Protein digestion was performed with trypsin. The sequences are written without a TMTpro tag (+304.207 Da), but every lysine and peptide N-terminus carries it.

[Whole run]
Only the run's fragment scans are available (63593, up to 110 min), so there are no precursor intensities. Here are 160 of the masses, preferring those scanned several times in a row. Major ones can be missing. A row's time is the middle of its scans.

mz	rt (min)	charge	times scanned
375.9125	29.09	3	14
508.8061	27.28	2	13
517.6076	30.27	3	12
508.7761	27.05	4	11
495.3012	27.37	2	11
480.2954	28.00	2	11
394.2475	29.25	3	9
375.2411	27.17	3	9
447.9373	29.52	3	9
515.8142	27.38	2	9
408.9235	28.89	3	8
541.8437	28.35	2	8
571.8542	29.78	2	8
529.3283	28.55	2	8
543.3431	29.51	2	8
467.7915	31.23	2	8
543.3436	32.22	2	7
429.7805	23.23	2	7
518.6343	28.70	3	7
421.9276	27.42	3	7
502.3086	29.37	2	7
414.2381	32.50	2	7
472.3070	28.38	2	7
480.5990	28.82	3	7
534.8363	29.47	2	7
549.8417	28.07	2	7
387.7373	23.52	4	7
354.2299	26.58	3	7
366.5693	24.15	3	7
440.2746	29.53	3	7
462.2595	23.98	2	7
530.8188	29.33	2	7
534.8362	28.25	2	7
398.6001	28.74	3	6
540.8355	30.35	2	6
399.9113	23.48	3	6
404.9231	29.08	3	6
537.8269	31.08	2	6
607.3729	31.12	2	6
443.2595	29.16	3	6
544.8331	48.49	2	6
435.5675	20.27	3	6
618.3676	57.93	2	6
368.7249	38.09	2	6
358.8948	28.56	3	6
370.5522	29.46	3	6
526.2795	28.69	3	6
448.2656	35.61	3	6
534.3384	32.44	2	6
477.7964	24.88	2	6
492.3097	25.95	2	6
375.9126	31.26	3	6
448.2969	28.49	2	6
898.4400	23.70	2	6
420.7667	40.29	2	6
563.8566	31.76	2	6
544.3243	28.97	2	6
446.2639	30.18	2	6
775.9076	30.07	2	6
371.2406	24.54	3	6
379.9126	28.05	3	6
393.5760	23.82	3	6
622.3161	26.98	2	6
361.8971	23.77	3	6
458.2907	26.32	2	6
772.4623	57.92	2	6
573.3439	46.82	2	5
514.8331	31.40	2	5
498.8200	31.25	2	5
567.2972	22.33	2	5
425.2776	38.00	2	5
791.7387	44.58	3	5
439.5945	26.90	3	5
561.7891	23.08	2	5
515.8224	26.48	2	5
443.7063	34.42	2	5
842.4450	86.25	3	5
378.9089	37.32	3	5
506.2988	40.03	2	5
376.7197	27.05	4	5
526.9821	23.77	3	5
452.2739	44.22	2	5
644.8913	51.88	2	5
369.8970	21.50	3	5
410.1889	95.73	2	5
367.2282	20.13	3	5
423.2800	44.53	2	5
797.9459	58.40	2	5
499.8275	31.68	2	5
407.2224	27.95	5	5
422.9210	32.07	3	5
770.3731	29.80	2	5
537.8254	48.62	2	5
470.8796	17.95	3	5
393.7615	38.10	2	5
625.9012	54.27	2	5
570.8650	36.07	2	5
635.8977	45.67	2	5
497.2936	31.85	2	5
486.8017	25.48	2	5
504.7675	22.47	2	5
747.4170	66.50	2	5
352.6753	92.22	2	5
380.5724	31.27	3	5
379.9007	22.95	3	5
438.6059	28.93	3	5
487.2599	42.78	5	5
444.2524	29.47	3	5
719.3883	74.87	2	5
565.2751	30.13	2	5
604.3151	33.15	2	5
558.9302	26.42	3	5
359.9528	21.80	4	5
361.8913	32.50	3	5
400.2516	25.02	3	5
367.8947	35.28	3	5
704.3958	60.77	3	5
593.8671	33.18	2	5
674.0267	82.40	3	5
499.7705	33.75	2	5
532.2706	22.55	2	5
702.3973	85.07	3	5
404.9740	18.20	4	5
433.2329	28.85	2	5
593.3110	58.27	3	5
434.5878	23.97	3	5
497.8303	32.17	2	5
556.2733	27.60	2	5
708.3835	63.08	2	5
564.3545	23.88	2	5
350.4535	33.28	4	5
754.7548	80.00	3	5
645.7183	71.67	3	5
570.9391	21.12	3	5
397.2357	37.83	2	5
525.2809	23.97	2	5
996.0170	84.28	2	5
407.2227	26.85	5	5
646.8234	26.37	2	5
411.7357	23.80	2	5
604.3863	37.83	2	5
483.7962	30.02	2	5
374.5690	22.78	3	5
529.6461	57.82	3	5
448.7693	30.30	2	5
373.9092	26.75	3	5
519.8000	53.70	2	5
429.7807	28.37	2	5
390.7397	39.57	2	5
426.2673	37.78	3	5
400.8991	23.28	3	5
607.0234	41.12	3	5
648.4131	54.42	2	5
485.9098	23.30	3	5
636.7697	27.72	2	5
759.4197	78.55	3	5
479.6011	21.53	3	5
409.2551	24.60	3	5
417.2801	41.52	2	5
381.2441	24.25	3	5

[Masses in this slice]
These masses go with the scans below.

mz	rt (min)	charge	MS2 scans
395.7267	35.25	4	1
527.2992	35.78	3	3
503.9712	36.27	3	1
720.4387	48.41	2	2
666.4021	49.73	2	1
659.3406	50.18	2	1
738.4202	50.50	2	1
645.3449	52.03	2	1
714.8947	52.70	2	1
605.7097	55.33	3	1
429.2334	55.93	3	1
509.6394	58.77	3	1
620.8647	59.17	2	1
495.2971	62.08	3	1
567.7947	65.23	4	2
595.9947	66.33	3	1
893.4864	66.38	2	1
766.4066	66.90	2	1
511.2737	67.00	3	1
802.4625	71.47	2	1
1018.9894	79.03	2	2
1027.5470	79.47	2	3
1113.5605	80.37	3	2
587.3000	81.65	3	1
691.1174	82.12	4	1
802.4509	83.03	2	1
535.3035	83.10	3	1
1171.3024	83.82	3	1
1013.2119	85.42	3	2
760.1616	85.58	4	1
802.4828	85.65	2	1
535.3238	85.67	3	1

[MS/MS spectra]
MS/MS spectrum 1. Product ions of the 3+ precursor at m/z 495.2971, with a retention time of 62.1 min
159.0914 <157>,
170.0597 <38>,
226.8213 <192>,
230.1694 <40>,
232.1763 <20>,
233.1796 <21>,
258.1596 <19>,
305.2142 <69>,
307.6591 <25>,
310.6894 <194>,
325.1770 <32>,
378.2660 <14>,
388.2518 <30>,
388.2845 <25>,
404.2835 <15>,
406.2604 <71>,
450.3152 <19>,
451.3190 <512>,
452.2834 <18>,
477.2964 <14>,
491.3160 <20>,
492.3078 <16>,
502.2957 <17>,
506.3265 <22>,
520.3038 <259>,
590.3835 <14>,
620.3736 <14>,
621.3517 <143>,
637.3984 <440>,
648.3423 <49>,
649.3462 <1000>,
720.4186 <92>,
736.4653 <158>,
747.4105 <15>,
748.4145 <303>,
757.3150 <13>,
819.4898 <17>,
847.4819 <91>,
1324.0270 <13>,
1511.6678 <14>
Peptide candidates:
- TNEVVWK (0.99)
Peaks accounted for: b(3) = 649.35; y(1) = 451.32; y(2) = 637.40; b(4) = 748.41; b(2) = 520.30; y(2)-NH3++ = 310.69; y(3) = 736.47; imm(W) = 159.09; a(3) = 621.35; a(4) = 720.42; b(5) = 847.48; b(1) = 406.26; tag ion = 305.21; b(2)-H2O = 502.30; a(5) = 819.49; a(2) = 492.31; y(2)-NH3 = 620.37; a(1) = 378.27

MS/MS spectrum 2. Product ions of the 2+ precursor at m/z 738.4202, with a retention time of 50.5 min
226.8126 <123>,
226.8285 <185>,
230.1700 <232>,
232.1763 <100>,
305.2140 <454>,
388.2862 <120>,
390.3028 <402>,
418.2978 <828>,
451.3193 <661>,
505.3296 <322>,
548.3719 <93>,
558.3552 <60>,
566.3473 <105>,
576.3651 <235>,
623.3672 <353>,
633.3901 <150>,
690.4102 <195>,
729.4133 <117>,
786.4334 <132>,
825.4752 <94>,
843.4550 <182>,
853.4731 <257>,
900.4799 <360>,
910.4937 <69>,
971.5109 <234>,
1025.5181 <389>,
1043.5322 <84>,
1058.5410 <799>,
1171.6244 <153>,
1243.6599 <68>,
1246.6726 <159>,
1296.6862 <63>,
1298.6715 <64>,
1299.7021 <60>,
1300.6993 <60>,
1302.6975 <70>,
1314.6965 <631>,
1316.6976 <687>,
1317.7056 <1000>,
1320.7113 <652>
Peptide candidates:
- ISAGGYGDK (0.99)
Peaks accounted for: b(1) = 418.30; y(8) = 1058.54; y(1) = 451.32; tag ion = 305.21; a(1) = 390.30; b(8) = 1025.52; y(6) = 900.48; y(3) = 623.37; b(2) = 505.33; b(6) = 853.47; b(3) = 576.37; y(7) = 971.51; b(5) = 690.41; y(5) = 843.46; b(4) = 633.39; y(4) = 786.43; parent-H2O++ = 729.41; y(2) = 566.35; a(6) = 825.48; a(3) = 548.37; b(7) = 910.49; b(3)-H2O = 558.36

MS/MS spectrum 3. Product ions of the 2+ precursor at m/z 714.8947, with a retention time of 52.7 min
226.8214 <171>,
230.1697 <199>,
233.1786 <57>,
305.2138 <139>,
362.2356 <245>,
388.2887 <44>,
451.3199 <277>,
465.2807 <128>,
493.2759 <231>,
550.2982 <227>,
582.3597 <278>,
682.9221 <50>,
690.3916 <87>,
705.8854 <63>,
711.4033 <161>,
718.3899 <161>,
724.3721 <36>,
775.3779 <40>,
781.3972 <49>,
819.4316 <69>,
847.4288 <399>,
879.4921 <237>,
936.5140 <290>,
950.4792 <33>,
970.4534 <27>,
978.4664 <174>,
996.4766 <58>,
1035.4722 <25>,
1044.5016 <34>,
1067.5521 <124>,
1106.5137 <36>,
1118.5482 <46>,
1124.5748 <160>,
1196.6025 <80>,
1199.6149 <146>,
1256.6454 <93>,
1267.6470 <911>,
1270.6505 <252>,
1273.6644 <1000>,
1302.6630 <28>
Peptide candidates:
- GMGPAEMK (0.99)
Peaks accounted for: b(6) = 847.43; y(6) = 936.51; y(2) = 582.36; y(1) = 451.32; b(1) = 362.24; y(5) = 879.49; b(2) = 493.28; b(3) = 550.30; b(7) = 978.47; b(5) = 718.39; y(3) = 711.40; tag ion = 305.21; a(2) = 465.28; y(7) = 1067.55; a(5) = 690.39; a(6) = 819.43; parent-H2O++ = 705.89; a(7) = 950.48

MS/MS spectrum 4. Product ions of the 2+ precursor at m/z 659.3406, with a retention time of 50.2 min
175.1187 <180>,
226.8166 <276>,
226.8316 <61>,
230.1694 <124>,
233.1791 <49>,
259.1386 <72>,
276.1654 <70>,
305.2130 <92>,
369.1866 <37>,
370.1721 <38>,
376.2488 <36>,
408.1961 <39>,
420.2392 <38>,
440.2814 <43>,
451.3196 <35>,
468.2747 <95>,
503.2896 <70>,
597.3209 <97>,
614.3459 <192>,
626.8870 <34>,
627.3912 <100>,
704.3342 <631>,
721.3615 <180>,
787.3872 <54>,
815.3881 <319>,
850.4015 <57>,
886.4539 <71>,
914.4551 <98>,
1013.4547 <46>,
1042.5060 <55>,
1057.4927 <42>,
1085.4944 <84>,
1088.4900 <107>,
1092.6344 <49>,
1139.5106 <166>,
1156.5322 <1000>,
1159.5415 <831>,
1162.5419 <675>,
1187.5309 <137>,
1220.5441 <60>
Peptide candidates:
- YEW(+31.99)VQTR (0.90)
Peaks accounted for: y(5)-NH3 = 704.33; b(3) = 815.39; y(5) = 721.36; y(1) = 175.12; b(4) = 914.46; b(2) = 597.32; b(1) = 468.27; tag ion = 305.21; y(2)-NH3 = 259.14; a(4) = 886.45; y(4) = 503.29; y(2) = 276.17; y(6) = 850.40; b(5) = 1042.51; a(3) = 787.39; a(1) = 440.28

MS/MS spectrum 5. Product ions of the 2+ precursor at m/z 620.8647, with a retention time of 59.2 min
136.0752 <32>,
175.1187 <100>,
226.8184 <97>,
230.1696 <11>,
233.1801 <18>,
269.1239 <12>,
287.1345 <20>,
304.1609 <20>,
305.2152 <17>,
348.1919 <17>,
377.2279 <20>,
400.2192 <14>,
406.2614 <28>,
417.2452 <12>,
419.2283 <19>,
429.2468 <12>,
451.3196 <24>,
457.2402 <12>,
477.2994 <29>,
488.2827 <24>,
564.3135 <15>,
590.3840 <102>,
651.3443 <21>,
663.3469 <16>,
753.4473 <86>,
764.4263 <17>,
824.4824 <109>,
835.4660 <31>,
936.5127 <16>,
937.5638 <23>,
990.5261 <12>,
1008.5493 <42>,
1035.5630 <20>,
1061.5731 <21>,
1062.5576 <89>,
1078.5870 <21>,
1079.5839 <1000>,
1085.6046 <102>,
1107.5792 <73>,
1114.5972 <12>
Peptide candidates:
- TALYAIER (0.99)
Peaks accounted for: b(5) = 824.48; b(3) = 590.38; y(1) = 175.12; b(4) = 753.45; imm(Y) = 136.08; y(7) = 835.47; b(2) = 477.30; b(1) = 406.26; y(4) = 488.28; b(6) = 937.56; y(5) = 651.34; y(2)-NH3 = 287.13; y(2) = 304.16; internal-ALYA = 419.23; y(6) = 764.43; tag ion = 305.22; internal-ALY = 348.19; y(3)-NH3 = 400.22; y(3) = 417.25

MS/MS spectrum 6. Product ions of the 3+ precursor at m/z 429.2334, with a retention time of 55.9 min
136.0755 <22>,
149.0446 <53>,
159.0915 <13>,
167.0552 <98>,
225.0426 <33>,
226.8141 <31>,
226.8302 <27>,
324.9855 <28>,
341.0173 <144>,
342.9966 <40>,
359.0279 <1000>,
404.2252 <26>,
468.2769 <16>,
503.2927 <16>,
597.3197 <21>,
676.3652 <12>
Compared with scan 4, this peptide measures about 31.99 Da lighter. Shared peaks include that scan's b(1), b(2) and y(4).
Peptide candidates:
- YEWVQTR (0.90)
Peaks accounted for: y(3) = 404.23; imm(Y) = 136.08; b(2) = 597.32; y(4) = 503.29; b(1) = 468.28; imm(W) = 159.09

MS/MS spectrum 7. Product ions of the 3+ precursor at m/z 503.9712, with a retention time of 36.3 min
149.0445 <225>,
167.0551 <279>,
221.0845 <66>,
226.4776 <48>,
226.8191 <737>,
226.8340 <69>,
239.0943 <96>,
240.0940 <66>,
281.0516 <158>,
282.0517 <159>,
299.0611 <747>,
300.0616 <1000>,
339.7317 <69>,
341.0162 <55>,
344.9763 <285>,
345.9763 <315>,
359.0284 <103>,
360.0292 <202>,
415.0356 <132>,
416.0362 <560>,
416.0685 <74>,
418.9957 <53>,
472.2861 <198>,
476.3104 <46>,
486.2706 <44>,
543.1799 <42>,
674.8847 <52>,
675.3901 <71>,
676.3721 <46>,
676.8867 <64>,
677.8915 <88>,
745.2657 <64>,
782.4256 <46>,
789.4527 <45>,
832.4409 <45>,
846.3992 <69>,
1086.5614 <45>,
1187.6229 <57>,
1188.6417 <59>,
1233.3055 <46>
Peptide candidates: not identified

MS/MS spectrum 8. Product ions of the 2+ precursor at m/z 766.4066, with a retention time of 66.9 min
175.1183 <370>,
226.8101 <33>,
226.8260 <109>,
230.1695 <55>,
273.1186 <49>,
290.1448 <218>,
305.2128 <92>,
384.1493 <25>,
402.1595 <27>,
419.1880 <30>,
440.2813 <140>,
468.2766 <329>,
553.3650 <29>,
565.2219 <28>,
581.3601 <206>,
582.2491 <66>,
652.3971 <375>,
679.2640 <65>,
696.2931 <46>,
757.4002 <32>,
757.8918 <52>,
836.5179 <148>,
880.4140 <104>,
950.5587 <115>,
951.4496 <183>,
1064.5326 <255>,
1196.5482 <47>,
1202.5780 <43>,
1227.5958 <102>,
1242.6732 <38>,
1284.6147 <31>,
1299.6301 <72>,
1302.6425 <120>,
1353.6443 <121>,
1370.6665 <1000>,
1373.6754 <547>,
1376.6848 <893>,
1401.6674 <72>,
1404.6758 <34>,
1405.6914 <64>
Peptide candidates:
- YLAIANYEDR (0.99)
Peaks accounted for: b(3) = 652.40; y(1) = 175.12; b(1) = 468.28; y(9) = 1064.53; y(2) = 290.14; b(2) = 581.36; y(8) = 951.45; b(5) = 836.52; a(1) = 440.28; b(6) = 950.56; y(7) = 880.41; tag ion = 305.21; y(4) = 582.25; y(5)-NH3 = 679.26; parent-NH3++ = 757.89; y(2)-NH3 = 273.12; y(5) = 696.29; b(8) = 1242.67; parent-H2O++ = 757.40; y(3) = 419.19; a(2) = 553.37; y(4)-NH3 = 565.22; y(3)-NH3 = 402.16

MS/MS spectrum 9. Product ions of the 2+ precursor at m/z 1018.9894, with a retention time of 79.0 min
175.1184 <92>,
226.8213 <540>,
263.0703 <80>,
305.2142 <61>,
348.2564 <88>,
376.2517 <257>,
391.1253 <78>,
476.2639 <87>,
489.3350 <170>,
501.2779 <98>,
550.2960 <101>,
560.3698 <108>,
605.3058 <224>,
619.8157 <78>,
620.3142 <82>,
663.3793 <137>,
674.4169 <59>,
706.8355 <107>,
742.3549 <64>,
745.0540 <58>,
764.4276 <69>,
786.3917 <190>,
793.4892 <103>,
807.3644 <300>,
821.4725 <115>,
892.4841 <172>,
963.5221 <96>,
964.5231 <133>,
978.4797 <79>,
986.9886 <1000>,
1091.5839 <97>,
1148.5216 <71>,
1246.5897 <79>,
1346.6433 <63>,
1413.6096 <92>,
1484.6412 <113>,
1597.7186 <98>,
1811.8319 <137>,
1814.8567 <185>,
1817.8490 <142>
Peptide candidates:
- ALANFM(+15.99)FDSDEAMVR (0.99)
Peaks accounted for: parent-CH4SO++ = 986.99; y(7) = 807.36; b(1) = 376.25; y(5) = 605.31; b(2) = 489.34; y(13)-CH4SO = 1484.64; b(3) = 560.37; y(14)-CH4SO = 1597.72; y(1) = 175.12; y(12)-CH4SO = 1413.61; a(1) = 348.26; y(4) = 476.26; tag ion = 305.21; b(4) = 674.42
Likely co-fragmented peptide: NMITGAAQM(+15.99)DGAILVVSSADGPMPQTR, 3+, precursor 1017.84. Ions: y(4) = 501.28; b(2) = 550.30; b(3) = 663.38; b(4) = 764.43; y(7) = 786.39; b(6) = 892.48; b(7) = 963.52; b(8) = 1091.58

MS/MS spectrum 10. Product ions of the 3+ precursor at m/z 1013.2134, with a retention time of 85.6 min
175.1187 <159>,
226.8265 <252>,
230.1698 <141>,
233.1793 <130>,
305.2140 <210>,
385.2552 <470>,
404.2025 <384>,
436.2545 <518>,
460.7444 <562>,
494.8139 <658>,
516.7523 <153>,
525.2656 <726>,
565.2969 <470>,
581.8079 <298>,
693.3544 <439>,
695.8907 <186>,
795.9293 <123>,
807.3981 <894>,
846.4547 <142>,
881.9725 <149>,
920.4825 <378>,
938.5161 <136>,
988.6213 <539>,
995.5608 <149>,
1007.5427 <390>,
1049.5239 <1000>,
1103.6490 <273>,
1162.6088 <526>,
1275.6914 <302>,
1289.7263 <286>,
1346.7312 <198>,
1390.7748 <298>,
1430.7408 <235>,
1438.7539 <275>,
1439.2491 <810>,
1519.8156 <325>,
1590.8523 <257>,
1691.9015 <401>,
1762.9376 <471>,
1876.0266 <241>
Peptide candidates:
- MEQNLELLATAETWDNGKPIR (0.99)
Peaks accounted for: b(6) = 1049.52; b(4) = 807.40; y(6)++ = 494.81; y(6) = 988.62; b(7) = 1162.61; b(1) = 436.25; y(13) = 1762.94; y(3) = 385.26; b(2) = 565.30; b(3) = 693.35; y(12) = 1691.90; parent-NH3+++ = 1007.54; b(5) = 920.48; y(10) = 1519.82; b(8) = 1275.69; y(9) = 1390.77; y(8) = 1289.73; y(7) = 1103.65; y(11) = 1590.85; y(14) = 1876.03; b(10)-NH3 = 1430.74; tag ion = 305.21; b(9) = 1346.73; y(9)++ = 695.89; y(1) = 175.12; y(13)++ = 881.97; y(12)++ = 846.45; y(14)++ = 938.52; y(11)++ = 795.93

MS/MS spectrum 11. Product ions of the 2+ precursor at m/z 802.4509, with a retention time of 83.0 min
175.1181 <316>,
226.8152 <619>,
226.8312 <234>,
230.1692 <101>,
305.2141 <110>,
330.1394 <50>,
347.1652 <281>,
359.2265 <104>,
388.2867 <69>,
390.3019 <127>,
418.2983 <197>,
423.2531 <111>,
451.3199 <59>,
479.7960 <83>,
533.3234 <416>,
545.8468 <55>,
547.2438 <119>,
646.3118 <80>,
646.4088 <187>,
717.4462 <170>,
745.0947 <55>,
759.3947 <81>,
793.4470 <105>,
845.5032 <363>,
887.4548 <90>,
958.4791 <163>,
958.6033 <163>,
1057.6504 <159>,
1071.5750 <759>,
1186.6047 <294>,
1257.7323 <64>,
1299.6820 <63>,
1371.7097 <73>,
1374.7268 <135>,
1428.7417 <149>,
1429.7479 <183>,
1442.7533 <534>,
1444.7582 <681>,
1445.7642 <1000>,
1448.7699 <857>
Peptide candidates:
- LDLAQLVAEGDR (0.99)
Peaks accounted for: y(10) = 1071.58; b(2) = 533.32; b(5) = 845.50; y(1) = 175.12; y(11) = 1186.60; y(3) = 347.17; b(1) = 418.30; b(3) = 646.41; b(4) = 717.45; y(9) = 958.48; b(7) = 1057.65; a(1) = 390.30; y(5) = 547.24; tag ion = 305.21; parent-H2O++ = 793.45; y(8) = 887.45; y(7) = 759.39; y(6) = 646.31; b(9) = 1257.73; y(3)-NH3 = 330.14

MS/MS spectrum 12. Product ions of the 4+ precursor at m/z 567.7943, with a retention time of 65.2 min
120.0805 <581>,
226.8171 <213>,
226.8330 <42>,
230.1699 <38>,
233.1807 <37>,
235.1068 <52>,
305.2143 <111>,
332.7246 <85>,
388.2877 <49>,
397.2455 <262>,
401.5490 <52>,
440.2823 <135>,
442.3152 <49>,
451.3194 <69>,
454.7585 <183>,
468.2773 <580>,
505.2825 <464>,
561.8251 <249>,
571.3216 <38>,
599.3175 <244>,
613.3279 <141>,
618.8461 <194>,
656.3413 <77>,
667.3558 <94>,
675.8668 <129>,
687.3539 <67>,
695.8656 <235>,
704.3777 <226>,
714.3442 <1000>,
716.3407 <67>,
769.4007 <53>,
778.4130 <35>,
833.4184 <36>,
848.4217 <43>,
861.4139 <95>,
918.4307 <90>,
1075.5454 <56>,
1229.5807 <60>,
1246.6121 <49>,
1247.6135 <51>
Peptide candidates:
- YMDFGNNLTDEGKR (0.99)
Peaks accounted for: b(3) = 714.34; imm(F) = 120.08; b(1) = 468.28; y(6)++ = 505.28; y(4)++ = 397.25; y(7)++ = 561.83; b(2) = 599.32; y(10)-NH3++ = 695.87; y(10)++ = 704.38; y(8)++ = 618.85; y(5)++ = 454.76; a(1) = 440.28; y(9)++ = 675.87; tag ion = 305.21; b(4) = 861.41; y(9)-NH3++ = 667.36; b(5) = 918.43; y(3)++ = 332.72; y(11)-NH3++ = 769.40; a(2) = 571.32; a(4) = 833.42

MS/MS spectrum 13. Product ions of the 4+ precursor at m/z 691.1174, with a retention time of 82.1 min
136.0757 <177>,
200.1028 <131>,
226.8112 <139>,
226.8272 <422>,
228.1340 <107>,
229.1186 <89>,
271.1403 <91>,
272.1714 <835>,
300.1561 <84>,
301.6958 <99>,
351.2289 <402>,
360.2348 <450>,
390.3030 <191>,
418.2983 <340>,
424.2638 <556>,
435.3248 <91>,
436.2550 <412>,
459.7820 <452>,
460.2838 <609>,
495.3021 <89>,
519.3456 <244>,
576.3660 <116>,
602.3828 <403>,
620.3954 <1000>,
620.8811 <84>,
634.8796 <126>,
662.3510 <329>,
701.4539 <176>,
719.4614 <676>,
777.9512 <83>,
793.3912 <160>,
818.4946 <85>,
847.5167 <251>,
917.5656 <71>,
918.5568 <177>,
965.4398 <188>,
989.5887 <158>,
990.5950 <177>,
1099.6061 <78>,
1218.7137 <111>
Peptide candidates:
- MPEMN(+0.98)GLEALTAIKEHDPR (0.45)
- MPEMN(+0.98)GIEALTAIKEHDPR (0.45)
Peaks accounted for (top candidate): y(2) = 272.17; b(1) = 436.26; b(3) = 662.35; b(6) = 965.44; b(4) = 793.39; y(11)++ = 777.95

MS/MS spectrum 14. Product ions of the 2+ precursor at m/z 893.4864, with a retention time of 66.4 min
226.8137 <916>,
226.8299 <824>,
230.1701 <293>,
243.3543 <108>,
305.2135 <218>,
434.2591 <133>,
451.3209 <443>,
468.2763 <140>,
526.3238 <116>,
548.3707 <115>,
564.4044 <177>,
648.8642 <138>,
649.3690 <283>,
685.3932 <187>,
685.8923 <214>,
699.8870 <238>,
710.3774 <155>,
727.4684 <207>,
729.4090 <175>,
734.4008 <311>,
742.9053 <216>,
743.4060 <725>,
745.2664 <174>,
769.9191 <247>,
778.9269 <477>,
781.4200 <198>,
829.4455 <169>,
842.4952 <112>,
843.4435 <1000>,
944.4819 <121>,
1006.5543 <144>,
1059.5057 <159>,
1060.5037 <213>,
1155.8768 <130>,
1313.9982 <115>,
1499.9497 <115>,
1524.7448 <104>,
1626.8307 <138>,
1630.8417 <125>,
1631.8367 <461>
Peptide candidates:
- YNQAYDYLK (0.99)
Peaks accounted for: y(1) = 451.32; tag ion = 305.21; y(3) = 727.47; b(4) = 781.42; y(2) = 564.40; b(6) = 1059.51; b(3) = 710.38; b(1) = 468.28; b(5) = 944.48; y(4) = 842.50

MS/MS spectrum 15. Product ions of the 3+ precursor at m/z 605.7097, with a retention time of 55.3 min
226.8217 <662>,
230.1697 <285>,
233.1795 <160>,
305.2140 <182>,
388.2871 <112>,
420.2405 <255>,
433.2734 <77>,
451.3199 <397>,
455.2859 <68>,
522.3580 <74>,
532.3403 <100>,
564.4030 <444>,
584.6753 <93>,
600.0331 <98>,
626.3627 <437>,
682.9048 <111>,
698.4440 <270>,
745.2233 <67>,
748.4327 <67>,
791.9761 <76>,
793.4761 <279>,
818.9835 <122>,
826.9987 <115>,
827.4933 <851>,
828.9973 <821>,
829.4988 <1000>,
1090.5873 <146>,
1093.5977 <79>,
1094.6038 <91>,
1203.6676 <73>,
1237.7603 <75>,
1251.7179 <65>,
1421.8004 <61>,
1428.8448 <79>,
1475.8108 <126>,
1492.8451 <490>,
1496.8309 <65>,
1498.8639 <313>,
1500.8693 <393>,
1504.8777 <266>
Peptide candidates:
- DGKLNDLK (0.99)
Peaks accounted for: y(2) = 564.40; b(6)++ = 626.36; y(1) = 451.32; y(4) = 793.48; y(7)++ = 698.44; b(1) = 420.24; tag ion = 305.21; b(7)++ = 682.90; parent-NH3+++ = 600.03; b(3)++ = 455.29; b(6) = 1251.72

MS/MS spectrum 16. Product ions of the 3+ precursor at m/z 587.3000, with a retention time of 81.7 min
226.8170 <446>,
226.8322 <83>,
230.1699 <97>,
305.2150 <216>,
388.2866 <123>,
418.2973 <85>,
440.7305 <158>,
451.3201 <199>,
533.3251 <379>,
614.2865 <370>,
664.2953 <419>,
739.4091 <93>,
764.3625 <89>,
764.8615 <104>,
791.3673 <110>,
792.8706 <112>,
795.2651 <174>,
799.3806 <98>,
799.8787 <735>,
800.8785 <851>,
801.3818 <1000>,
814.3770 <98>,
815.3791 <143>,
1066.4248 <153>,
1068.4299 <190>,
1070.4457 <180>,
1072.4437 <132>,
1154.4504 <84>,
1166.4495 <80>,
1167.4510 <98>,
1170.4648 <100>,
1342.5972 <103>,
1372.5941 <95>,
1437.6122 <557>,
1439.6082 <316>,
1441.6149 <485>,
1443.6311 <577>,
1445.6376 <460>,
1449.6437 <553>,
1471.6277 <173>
Peptide candidates:
- IDMSEFMEK with a sodium ion in place of a proton (+21.982 Da); the site is not settled (0.25)
Peaks accounted for: b(2) = 533.33; y(7)++ = 614.29; tag ion = 305.22; y(1) = 451.32; y(4)++ = 440.73; y(8) = 1342.60; b(1) = 418.30

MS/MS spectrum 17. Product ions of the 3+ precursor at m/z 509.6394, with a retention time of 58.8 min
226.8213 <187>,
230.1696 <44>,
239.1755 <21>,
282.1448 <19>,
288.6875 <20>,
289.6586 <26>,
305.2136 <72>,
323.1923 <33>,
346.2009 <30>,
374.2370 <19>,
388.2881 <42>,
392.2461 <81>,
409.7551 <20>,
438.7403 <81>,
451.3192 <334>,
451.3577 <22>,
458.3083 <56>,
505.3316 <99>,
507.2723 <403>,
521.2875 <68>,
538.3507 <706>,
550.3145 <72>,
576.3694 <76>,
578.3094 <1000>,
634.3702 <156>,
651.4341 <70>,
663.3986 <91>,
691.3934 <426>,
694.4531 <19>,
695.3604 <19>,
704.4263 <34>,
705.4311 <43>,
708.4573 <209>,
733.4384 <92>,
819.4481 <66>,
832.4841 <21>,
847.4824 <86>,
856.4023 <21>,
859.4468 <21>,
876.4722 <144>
Peptide candidates:
- SDALQGLSK (0.99)
Peaks accounted for: b(3) = 578.31; y(2) = 538.35; b(4) = 691.39; b(2) = 507.27; y(1) = 451.32; y(4) = 708.46; b(6) = 876.47; a(4) = 663.40; b(1) = 392.25; tag ion = 305.21; a(3) = 550.31; y(3) = 651.43; b(5) = 819.45; b(6)-NH3 = 859.45; y(5)-H2O++ = 409.76

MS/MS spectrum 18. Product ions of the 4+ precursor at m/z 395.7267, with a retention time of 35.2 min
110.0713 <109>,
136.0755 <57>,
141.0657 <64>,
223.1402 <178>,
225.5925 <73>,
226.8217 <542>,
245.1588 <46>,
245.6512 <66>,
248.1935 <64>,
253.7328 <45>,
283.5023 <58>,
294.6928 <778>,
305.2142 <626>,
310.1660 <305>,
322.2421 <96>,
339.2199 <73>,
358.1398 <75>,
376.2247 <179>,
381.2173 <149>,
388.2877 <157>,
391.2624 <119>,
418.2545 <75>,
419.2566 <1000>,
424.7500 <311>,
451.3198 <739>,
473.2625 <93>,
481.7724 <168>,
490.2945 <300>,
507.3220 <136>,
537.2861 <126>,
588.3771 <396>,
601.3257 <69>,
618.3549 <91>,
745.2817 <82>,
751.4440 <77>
Peptide candidates:
- NAQNPYHK (0.99)
Peaks accounted for: b(1) = 419.26; y(2)++ = 294.69; y(1) = 451.32; tag ion = 305.21; y(2) = 588.38; y(4)++ = 424.75; b(2) = 490.29; y(3)++ = 376.22; y(5)++ = 481.77; y(6)-NH3++ = 537.29; a(1) = 391.26; imm(H) = 110.07; b(2)-NH3 = 473.26; b(3) = 618.35; y(3) = 751.44; b(3)-NH3 = 601.33; y(4)+++ = 283.50; imm(Y) = 136.08

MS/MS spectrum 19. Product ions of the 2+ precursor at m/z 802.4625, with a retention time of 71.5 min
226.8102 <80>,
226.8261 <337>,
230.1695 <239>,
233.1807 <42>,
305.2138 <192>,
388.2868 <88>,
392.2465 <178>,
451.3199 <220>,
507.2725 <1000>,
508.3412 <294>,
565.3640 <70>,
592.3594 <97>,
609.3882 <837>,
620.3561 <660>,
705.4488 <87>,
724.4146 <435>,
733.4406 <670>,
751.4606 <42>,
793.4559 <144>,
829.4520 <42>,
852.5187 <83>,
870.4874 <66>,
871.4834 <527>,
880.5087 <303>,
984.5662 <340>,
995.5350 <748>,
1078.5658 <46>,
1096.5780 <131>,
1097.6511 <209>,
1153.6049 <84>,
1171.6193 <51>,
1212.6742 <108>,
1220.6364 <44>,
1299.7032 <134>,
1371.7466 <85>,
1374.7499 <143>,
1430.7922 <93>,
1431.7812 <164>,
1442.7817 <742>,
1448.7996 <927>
Peptide candidates:
- SDILFDTGK (0.99)
Peaks accounted for: b(2) = 507.27; y(3) = 609.39; b(6) = 995.54; b(4) = 733.44; b(3) = 620.36; y(5) = 871.48; y(4) = 724.41; y(6) = 984.57; b(5) = 880.51; y(2) = 508.34; y(1) = 451.32; y(7) = 1097.65; tag ion = 305.21; b(1) = 392.25; parent-H2O++ = 793.46; b(7) = 1096.58; y(8) = 1212.67; a(3) = 592.36; a(4) = 705.45; b(8) = 1153.60; a(5) = 852.52; b(7)-H2O = 1078.57

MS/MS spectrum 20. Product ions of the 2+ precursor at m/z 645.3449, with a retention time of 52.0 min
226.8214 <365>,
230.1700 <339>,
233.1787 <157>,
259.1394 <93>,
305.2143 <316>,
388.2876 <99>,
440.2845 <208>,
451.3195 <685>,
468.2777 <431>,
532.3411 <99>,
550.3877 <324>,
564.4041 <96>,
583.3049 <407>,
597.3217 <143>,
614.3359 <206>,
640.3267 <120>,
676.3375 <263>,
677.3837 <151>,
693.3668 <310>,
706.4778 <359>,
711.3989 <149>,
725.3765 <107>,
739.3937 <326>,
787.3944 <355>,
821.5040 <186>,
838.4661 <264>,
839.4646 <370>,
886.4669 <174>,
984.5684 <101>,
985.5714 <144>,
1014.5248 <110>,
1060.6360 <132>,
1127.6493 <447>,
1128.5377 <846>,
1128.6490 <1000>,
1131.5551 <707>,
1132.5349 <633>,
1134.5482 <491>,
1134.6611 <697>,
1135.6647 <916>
Relative to scan 4, the neutral mass is about 27.99 Da lighter. Shared peaks include scan 4's b(1) and b(2). Shifted by that mass: that scan's b(3) to 787.39, b(4) to 886.47, b(5) to 1014.52, y(5) to 693.37.
Peptide candidates:
- YEW(+3.99)VQTR (0.90)
Peaks accounted for: b(1) = 468.28; b(3) = 787.39; tag ion = 305.21; y(5) = 693.37; y(5)-NH3 = 676.34; a(1) = 440.28; b(4) = 886.47; b(2) = 597.32; b(5) = 1014.52; y(2)-NH3 = 259.14

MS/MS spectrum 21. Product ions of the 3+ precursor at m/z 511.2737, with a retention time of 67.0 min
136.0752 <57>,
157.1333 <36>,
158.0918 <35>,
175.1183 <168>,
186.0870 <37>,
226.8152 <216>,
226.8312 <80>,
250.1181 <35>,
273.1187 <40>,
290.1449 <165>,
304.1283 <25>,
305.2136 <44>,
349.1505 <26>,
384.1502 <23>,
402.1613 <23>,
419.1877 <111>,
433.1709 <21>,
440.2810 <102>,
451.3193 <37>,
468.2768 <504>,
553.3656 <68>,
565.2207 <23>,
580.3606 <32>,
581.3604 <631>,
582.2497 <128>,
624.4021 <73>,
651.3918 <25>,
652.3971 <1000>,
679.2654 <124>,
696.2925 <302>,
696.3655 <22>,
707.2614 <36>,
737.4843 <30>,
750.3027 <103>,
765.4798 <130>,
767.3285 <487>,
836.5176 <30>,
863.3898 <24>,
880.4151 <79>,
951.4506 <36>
The same neutral mass as scan 8, at another charge and at about the same time. The peaks in common include that scan's b(5), y(1), y(2), y(3), y(4), y(5), y(7) and y(8).
Peptide candidates:
- YLAIANYEDR (0.99)
Peaks accounted for: b(3) = 652.40; b(2) = 581.36; b(1) = 468.28; y(6) = 767.33; y(5) = 696.29; y(1) = 175.12; y(2) = 290.14; b(4) = 765.48; y(4) = 582.25; y(5)-NH3 = 679.27; y(3) = 419.19; y(6)-NH3 = 750.30; a(1) = 440.28; y(7) = 880.42; a(3) = 624.40; a(2) = 553.37; imm(Y) = 136.08; tag ion = 305.21; y(2)-NH3 = 273.12; internal-AN = 186.09; y(8) = 951.45; y(1)-NH3 = 158.09; a(4) = 737.48; b(5) = 836.52; internal-ANY = 349.15; y(7)-NH3 = 863.39; y(3)-NH3 = 402.16; y(4)-NH3 = 565.22

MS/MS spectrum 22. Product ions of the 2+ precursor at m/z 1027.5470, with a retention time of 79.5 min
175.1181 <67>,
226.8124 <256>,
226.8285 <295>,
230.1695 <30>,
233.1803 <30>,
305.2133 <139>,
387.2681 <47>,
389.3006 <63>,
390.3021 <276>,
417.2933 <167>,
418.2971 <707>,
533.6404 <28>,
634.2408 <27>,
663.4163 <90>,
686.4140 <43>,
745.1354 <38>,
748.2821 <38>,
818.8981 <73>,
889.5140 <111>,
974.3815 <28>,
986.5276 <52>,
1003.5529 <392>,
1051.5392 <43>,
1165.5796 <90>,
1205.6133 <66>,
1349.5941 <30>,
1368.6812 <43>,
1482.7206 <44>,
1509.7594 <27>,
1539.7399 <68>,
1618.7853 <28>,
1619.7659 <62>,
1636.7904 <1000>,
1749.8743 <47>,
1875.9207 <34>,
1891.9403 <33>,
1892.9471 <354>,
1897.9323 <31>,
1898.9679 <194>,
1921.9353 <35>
Peptide candidates:
- LPGNYSDNPEYLVLR (0.99)
Peaks accounted for: y(14) = 1636.79; b(1) = 418.30; y(8) = 1003.55; a(1) = 390.30; tag ion = 305.21; y(7) = 889.51; y(5) = 663.42; b(8) = 1165.58; y(14)++ = 818.90; y(13) = 1539.74; y(1) = 175.12; y(10) = 1205.61; y(14)-NH3 = 1619.77; y(8)-NH3 = 986.53; b(13)-NH3 = 1749.87; y(3) = 387.27; y(12) = 1482.72; y(11) = 1368.68; b(4) = 686.41; b(7) = 1051.54; y(14)-H2O = 1618.79; internal-PGNYSD = 634.24

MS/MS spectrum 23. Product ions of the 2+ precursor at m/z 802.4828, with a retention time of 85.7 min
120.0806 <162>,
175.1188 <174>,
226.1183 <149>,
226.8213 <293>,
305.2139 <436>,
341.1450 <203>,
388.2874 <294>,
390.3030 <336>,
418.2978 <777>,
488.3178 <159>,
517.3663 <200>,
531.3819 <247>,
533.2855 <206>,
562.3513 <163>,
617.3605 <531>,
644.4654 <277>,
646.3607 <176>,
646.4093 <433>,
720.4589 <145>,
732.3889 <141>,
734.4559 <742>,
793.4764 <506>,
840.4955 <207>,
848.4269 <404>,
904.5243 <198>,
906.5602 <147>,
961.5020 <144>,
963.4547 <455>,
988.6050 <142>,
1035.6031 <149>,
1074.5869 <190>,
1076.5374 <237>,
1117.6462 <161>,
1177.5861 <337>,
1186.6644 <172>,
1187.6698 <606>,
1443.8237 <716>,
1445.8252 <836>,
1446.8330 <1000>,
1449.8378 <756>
Peptide candidates:
- ILIVEDELVTR (0.99)
Peaks accounted for: b(1) = 418.30; y(5) = 617.36; parent-H2O++ = 793.48; tag ion = 305.21; a(1) = 390.30; b(3) = 644.47; b(2) = 531.38; y(1) = 175.12; y(10) = 1186.66; y(4) = 488.32; y(6) = 732.39

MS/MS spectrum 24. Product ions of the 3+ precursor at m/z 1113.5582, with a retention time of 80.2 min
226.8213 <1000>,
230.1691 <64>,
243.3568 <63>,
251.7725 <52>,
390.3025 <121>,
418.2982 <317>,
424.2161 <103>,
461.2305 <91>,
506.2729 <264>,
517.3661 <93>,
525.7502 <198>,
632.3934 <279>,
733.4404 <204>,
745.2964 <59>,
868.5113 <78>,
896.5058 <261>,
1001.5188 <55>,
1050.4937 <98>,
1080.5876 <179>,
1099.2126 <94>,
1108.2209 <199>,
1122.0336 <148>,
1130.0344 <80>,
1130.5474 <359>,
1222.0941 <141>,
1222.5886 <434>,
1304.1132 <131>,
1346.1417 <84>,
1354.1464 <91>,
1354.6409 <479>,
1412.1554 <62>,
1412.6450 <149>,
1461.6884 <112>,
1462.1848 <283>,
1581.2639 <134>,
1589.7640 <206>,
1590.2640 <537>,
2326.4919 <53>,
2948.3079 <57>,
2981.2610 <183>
Peptide candidates:
- LVDTYPSPPTQVNWLGTDESGRDVMTR (0.90)
Peaks accounted for: b(1) = 418.30; b(3) = 632.39; y(4) = 506.27; b(5) = 896.51; b(4) = 733.44; y(9)++ = 525.75; b(7) = 1080.59; y(22)++ = 1222.09; a(1) = 390.30; internal-PPTQ = 424.22; y(9) = 1050.49; b(2) = 517.37; y(8)++ = 461.23; y(24)++ = 1354.15; y(20)++ = 1130.03; a(5) = 868.51

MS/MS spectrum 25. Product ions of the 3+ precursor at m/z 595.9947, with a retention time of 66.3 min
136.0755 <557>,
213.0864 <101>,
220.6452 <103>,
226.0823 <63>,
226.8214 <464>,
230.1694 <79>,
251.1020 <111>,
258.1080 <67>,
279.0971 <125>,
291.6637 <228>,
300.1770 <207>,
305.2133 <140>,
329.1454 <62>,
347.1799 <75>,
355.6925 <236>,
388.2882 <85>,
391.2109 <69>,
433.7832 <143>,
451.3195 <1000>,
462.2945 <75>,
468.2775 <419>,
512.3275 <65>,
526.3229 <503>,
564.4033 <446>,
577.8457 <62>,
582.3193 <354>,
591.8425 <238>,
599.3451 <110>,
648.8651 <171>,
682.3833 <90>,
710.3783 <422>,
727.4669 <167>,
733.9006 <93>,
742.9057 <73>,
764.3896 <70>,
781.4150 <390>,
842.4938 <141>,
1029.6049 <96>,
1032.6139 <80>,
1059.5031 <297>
The same neutral mass as scan 14, at another charge and at about the same time. Shared peaks include that scan's b(1), b(3), b(4), b(6), y(1), y(2), y(3) and y(4).
Peptide candidates:
- YNQAYDYLK (0.99)
Peaks accounted for: y(1) = 451.32; imm(Y) = 136.08; y(2) = 564.40; b(3) = 710.38; b(1) = 468.28; b(4) = 781.42; b(2) = 582.32; b(6) = 1059.50; y(3) = 727.47; y(4) = 842.49; tag ion = 305.21; internal-YD = 279.10; internal-YD-CO = 251.10; a(3) = 682.38; b(4)-NH3 = 764.39

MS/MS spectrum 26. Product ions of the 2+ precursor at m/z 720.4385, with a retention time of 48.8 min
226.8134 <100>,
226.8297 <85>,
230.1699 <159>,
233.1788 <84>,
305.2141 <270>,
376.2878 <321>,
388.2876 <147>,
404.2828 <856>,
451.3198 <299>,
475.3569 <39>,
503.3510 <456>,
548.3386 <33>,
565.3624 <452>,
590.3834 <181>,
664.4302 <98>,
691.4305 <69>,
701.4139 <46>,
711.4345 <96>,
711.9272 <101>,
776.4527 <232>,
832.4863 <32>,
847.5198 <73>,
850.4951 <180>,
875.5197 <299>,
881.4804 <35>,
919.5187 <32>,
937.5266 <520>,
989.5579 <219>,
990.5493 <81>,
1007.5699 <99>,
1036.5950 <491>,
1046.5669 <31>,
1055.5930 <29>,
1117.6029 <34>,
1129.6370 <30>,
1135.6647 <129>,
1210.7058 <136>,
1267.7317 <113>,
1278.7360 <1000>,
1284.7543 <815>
Peptide candidates:
- VVSEGVNK (0.99)
Peaks accounted for: b(1) = 404.28; y(6) = 937.53; y(7) = 1036.60; b(2) = 503.35; y(2) = 565.36; a(1) = 376.29; y(1) = 451.32; b(6) = 875.52; tag ion = 305.21; b(5) = 776.45; b(7) = 989.56; b(3) = 590.38; y(5) = 850.50; parent-NH3++ = 711.93; y(3) = 664.43; parent-H2O++ = 711.43; a(6) = 847.52; b(4)-H2O = 701.41; a(2) = 475.36; y(2)-NH3 = 548.34; y(5)-H2O = 832.49; y(6)-H2O = 919.52

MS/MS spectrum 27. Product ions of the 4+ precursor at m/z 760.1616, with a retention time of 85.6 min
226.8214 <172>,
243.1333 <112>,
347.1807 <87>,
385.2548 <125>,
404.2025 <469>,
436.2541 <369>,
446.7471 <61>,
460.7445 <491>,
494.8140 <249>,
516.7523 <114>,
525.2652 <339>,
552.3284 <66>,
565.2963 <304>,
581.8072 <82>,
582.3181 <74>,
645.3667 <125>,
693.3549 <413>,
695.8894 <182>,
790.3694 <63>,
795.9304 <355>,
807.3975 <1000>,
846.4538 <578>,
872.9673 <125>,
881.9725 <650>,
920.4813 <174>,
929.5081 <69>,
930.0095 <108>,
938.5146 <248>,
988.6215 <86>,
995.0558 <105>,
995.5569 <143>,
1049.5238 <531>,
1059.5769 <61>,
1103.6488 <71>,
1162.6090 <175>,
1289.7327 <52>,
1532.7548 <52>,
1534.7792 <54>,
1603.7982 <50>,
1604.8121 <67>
Same neutral mass as scan 10, at another charge and at about the same time. Recurring here: scan 10's y(6)++, y(7), y(8), y(9)++, y(11)++, y(12)++, y(13)++ and y(14)++.
Peptide candidates:
- MEQNLELLATAETWDNGKPIR (0.99)
Peaks accounted for: b(4) = 807.40; y(13)++ = 881.97; y(12)++ = 846.45; b(6) = 1049.52; b(3) = 693.35; b(1) = 436.25; y(11)++ = 795.93; b(2) = 565.30; y(6)++ = 494.81; y(14)++ = 938.51; y(9)++ = 695.89; b(7) = 1162.61; b(5) = 920.48; y(15)++ isotope = 995.56; y(3) = 385.25; y(8)++ = 645.37; y(13)-H2O++ = 872.97; internal-LE = 243.13; y(14)-NH3++ = 930.01; y(15)++ = 995.06; y(6) = 988.62; y(7) = 1103.65; y(14)-H2O++ = 929.51; y(7)++ = 552.33; b(4)-NH3 = 790.37; y(16)++ = 1059.58; y(8) = 1289.73

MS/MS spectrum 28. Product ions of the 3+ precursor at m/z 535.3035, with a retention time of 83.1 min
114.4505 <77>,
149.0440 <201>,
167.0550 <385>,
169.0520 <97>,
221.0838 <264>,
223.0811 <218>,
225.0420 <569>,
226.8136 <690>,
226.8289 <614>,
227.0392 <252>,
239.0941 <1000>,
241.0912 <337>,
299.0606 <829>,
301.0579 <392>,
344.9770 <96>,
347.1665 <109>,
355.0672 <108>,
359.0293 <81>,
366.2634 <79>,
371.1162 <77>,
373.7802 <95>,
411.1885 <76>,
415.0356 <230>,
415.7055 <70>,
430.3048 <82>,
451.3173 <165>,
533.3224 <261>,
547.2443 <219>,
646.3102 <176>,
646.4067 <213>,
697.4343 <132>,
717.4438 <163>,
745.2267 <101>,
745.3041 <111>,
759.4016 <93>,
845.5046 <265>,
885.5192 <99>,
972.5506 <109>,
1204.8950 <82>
Same neutral mass as scan 11, at another charge and at about the same time. Shared peaks include that scan's b(2), b(3), b(4), b(5), y(3), y(5), y(6) and y(7).
Peptide candidates:
- LDLAQLVAEGDR (0.99)
Peaks accounted for: b(5) = 845.50; b(2) = 533.32; y(5) = 547.24; b(3) = 646.41; y(6) = 646.31; b(4) = 717.44; y(3) = 347.17; y(7) = 759.40

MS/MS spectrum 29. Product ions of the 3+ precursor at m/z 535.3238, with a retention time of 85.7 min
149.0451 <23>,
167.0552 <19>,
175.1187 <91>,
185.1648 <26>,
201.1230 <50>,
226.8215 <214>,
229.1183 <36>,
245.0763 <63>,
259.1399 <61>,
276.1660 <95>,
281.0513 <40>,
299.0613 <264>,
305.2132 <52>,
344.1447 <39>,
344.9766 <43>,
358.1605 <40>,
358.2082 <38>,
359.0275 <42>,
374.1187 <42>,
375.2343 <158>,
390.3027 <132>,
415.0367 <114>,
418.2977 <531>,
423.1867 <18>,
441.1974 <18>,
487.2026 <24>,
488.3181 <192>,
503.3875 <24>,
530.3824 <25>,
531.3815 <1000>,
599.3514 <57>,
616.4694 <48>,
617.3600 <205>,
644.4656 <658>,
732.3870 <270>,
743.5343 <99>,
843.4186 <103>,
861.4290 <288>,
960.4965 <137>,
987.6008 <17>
Same neutral mass as scan 23, in a different charge state and at about the same time. Shared peaks include scan 23's b(1), b(2), b(3), y(1), y(4), y(5) and y(6).
Peptide candidates:
- ILIVEDELVTR (0.99)
Peaks accounted for: b(2) = 531.38; b(3) = 644.47; b(1) = 418.30; y(7) = 861.43; y(6) = 732.39; y(5) = 617.36; y(4) = 488.32; y(3) = 375.23; y(8) = 960.50; a(1) = 390.30; y(7)-H2O = 843.42; b(4) = 743.53; y(2) = 276.17; y(1) = 175.12; internal-ED = 245.08; y(2)-NH3 = 259.14; y(5)-H2O = 599.35; tag ion = 305.21; internal-VT = 201.12; a(3) = 616.47; internal-EDE = 374.12; internal-DEL = 358.16; internal-VED = 344.14; y(3)-NH3 = 358.21; internal-VE = 229.12; internal-EDEL = 487.20; a(2) = 503.39; b(6) = 987.60

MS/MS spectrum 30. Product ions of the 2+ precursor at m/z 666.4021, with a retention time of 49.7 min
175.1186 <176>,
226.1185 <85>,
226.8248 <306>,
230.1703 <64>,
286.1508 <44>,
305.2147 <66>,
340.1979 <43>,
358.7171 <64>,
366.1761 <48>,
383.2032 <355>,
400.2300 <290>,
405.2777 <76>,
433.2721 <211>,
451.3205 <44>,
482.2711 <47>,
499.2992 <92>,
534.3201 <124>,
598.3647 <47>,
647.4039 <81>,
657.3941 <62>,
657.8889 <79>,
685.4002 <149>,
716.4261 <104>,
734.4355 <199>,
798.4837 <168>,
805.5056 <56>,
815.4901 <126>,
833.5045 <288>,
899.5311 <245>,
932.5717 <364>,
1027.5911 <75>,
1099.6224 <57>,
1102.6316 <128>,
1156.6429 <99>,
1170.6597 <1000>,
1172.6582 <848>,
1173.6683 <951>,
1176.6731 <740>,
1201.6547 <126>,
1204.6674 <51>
Peptide candidates:
- QTISVVPQR (0.99)
Peaks accounted for: b(6) = 932.57; y(3)-NH3 = 383.20; y(3) = 400.23; b(5) = 833.50; y(8) = 899.53; b(1) = 433.27; b(4) = 734.44; y(1) = 175.12; y(7) = 798.48; y(6) = 685.40; b(5)-H2O = 815.49; b(2) = 534.32; b(4)-H2O = 716.43; y(4) = 499.30; internal-PQ = 226.12; b(3) = 647.40; parent-NH3++ = 657.89; a(1) = 405.28; tag ion = 305.21; parent-H2O++ = 657.39; a(5) = 805.51; y(4)-NH3 = 482.27; y(5) = 598.36; y(2)-NH3 = 286.15

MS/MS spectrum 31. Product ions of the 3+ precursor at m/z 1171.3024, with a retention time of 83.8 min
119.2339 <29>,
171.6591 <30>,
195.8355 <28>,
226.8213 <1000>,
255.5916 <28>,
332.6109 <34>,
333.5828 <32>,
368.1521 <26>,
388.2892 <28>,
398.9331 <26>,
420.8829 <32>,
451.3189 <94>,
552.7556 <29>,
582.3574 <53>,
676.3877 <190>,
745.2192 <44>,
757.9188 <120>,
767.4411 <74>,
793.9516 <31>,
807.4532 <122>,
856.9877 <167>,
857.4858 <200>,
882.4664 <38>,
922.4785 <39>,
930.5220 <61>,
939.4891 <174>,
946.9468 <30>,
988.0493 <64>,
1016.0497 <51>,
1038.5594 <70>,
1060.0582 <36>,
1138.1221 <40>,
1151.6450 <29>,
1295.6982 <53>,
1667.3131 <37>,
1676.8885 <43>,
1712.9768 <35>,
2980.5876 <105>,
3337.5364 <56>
Peptide candidates:
- AVEEKADYVVFNGSVGSLVGDNAMK (0.99)
Peaks accounted for: b(10)++ isotope = 857.49; b(7)++ = 676.39; y(6) = 939.49; b(10)++ = 856.99; b(9)++ = 807.45; b(8)++ = 757.92; y(1) = 451.32; y(4) = 767.44; y(7) = 1038.56; b(11)++ = 930.52; y(10) = 1295.70; y(2) = 582.36; b(13)++ = 1016.05; y(5) = 882.47; b(10) = 1712.98; y(8) = 1151.65

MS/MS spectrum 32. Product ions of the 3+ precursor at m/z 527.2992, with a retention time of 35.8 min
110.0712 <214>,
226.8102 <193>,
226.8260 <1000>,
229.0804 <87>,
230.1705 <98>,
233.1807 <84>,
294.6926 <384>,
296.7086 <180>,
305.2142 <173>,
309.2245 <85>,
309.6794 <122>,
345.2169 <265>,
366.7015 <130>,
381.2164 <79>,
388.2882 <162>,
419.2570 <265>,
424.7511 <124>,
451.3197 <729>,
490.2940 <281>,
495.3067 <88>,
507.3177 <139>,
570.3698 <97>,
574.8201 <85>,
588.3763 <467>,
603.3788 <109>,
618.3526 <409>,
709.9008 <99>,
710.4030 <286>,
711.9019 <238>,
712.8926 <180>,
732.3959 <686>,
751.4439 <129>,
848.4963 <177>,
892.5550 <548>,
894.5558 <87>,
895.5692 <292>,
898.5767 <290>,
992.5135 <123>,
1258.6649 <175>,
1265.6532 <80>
Same neutral mass as scan 18, in a different charge state. Shared peaks include that scan's b(1), b(2), b(3), y(1), y(2), y(2)++, y(3) and y(4)++.
Peptide candidates:
- NAQNPYHK (0.99)
Peaks accounted for: y(1) = 451.32; b(4) = 732.40; y(2) = 588.38; b(3) = 618.35; y(2)++ = 294.69; b(2) = 490.29; b(1) = 419.26; imm(H) = 110.07; y(4) = 848.50; tag ion = 305.21; y(3) = 751.44; y(4)++ = 424.75; b(6) = 992.51; y(2)-H2O = 570.37

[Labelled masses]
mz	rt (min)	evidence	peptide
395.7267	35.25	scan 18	NAQNPYHK
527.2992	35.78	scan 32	NAQNPYHK
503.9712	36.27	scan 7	unassigned
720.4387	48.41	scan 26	VVSEGVNK
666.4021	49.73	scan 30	QTISVVPQR
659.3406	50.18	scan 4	YEW(+31.99)VQTR
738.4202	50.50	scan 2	ISAGGYGDK
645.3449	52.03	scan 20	YEW(+3.99)VQTR
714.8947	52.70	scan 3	GMGPAEMK
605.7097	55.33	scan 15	DGKLNDLK
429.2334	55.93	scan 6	YEWVQTR
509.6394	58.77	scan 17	SDALQGLSK
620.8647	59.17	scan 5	TALYAIER
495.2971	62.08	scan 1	TNEVVWK
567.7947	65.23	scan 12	YMDFGNNLTDEGKR
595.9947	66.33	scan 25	YNQAYDYLK
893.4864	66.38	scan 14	YNQAYDYLK
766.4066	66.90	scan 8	YLAIANYEDR
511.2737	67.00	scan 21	YLAIANYEDR
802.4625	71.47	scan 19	SDILFDTGK
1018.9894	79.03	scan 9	ALANFM(+15.99)FDSDEAMVR
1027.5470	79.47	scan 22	LPGNYSDNPEYLVLR
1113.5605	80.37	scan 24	LVDTYPSPPTQVNWLGTDESGRDVMTR
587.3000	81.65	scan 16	IDMSEFMEK, carrying a sodium ion in place of a proton (+21.982 Da) at an undetermined site (only a guess)
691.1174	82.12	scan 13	MPEMN(+0.98)GLEALTAIKEHDPR (I or L uncertain)
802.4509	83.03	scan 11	LDLAQLVAEGDR
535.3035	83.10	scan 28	LDLAQLVAEGDR
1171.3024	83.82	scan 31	AVEEKADYVVFNGSVGSLVGDNAMK
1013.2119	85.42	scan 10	MEQNLELLATAETWDNGKPIR
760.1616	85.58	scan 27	MEQNLELLATAETWDNGKPIR
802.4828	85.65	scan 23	ILIVEDELVTR
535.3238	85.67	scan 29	ILIVEDELVTR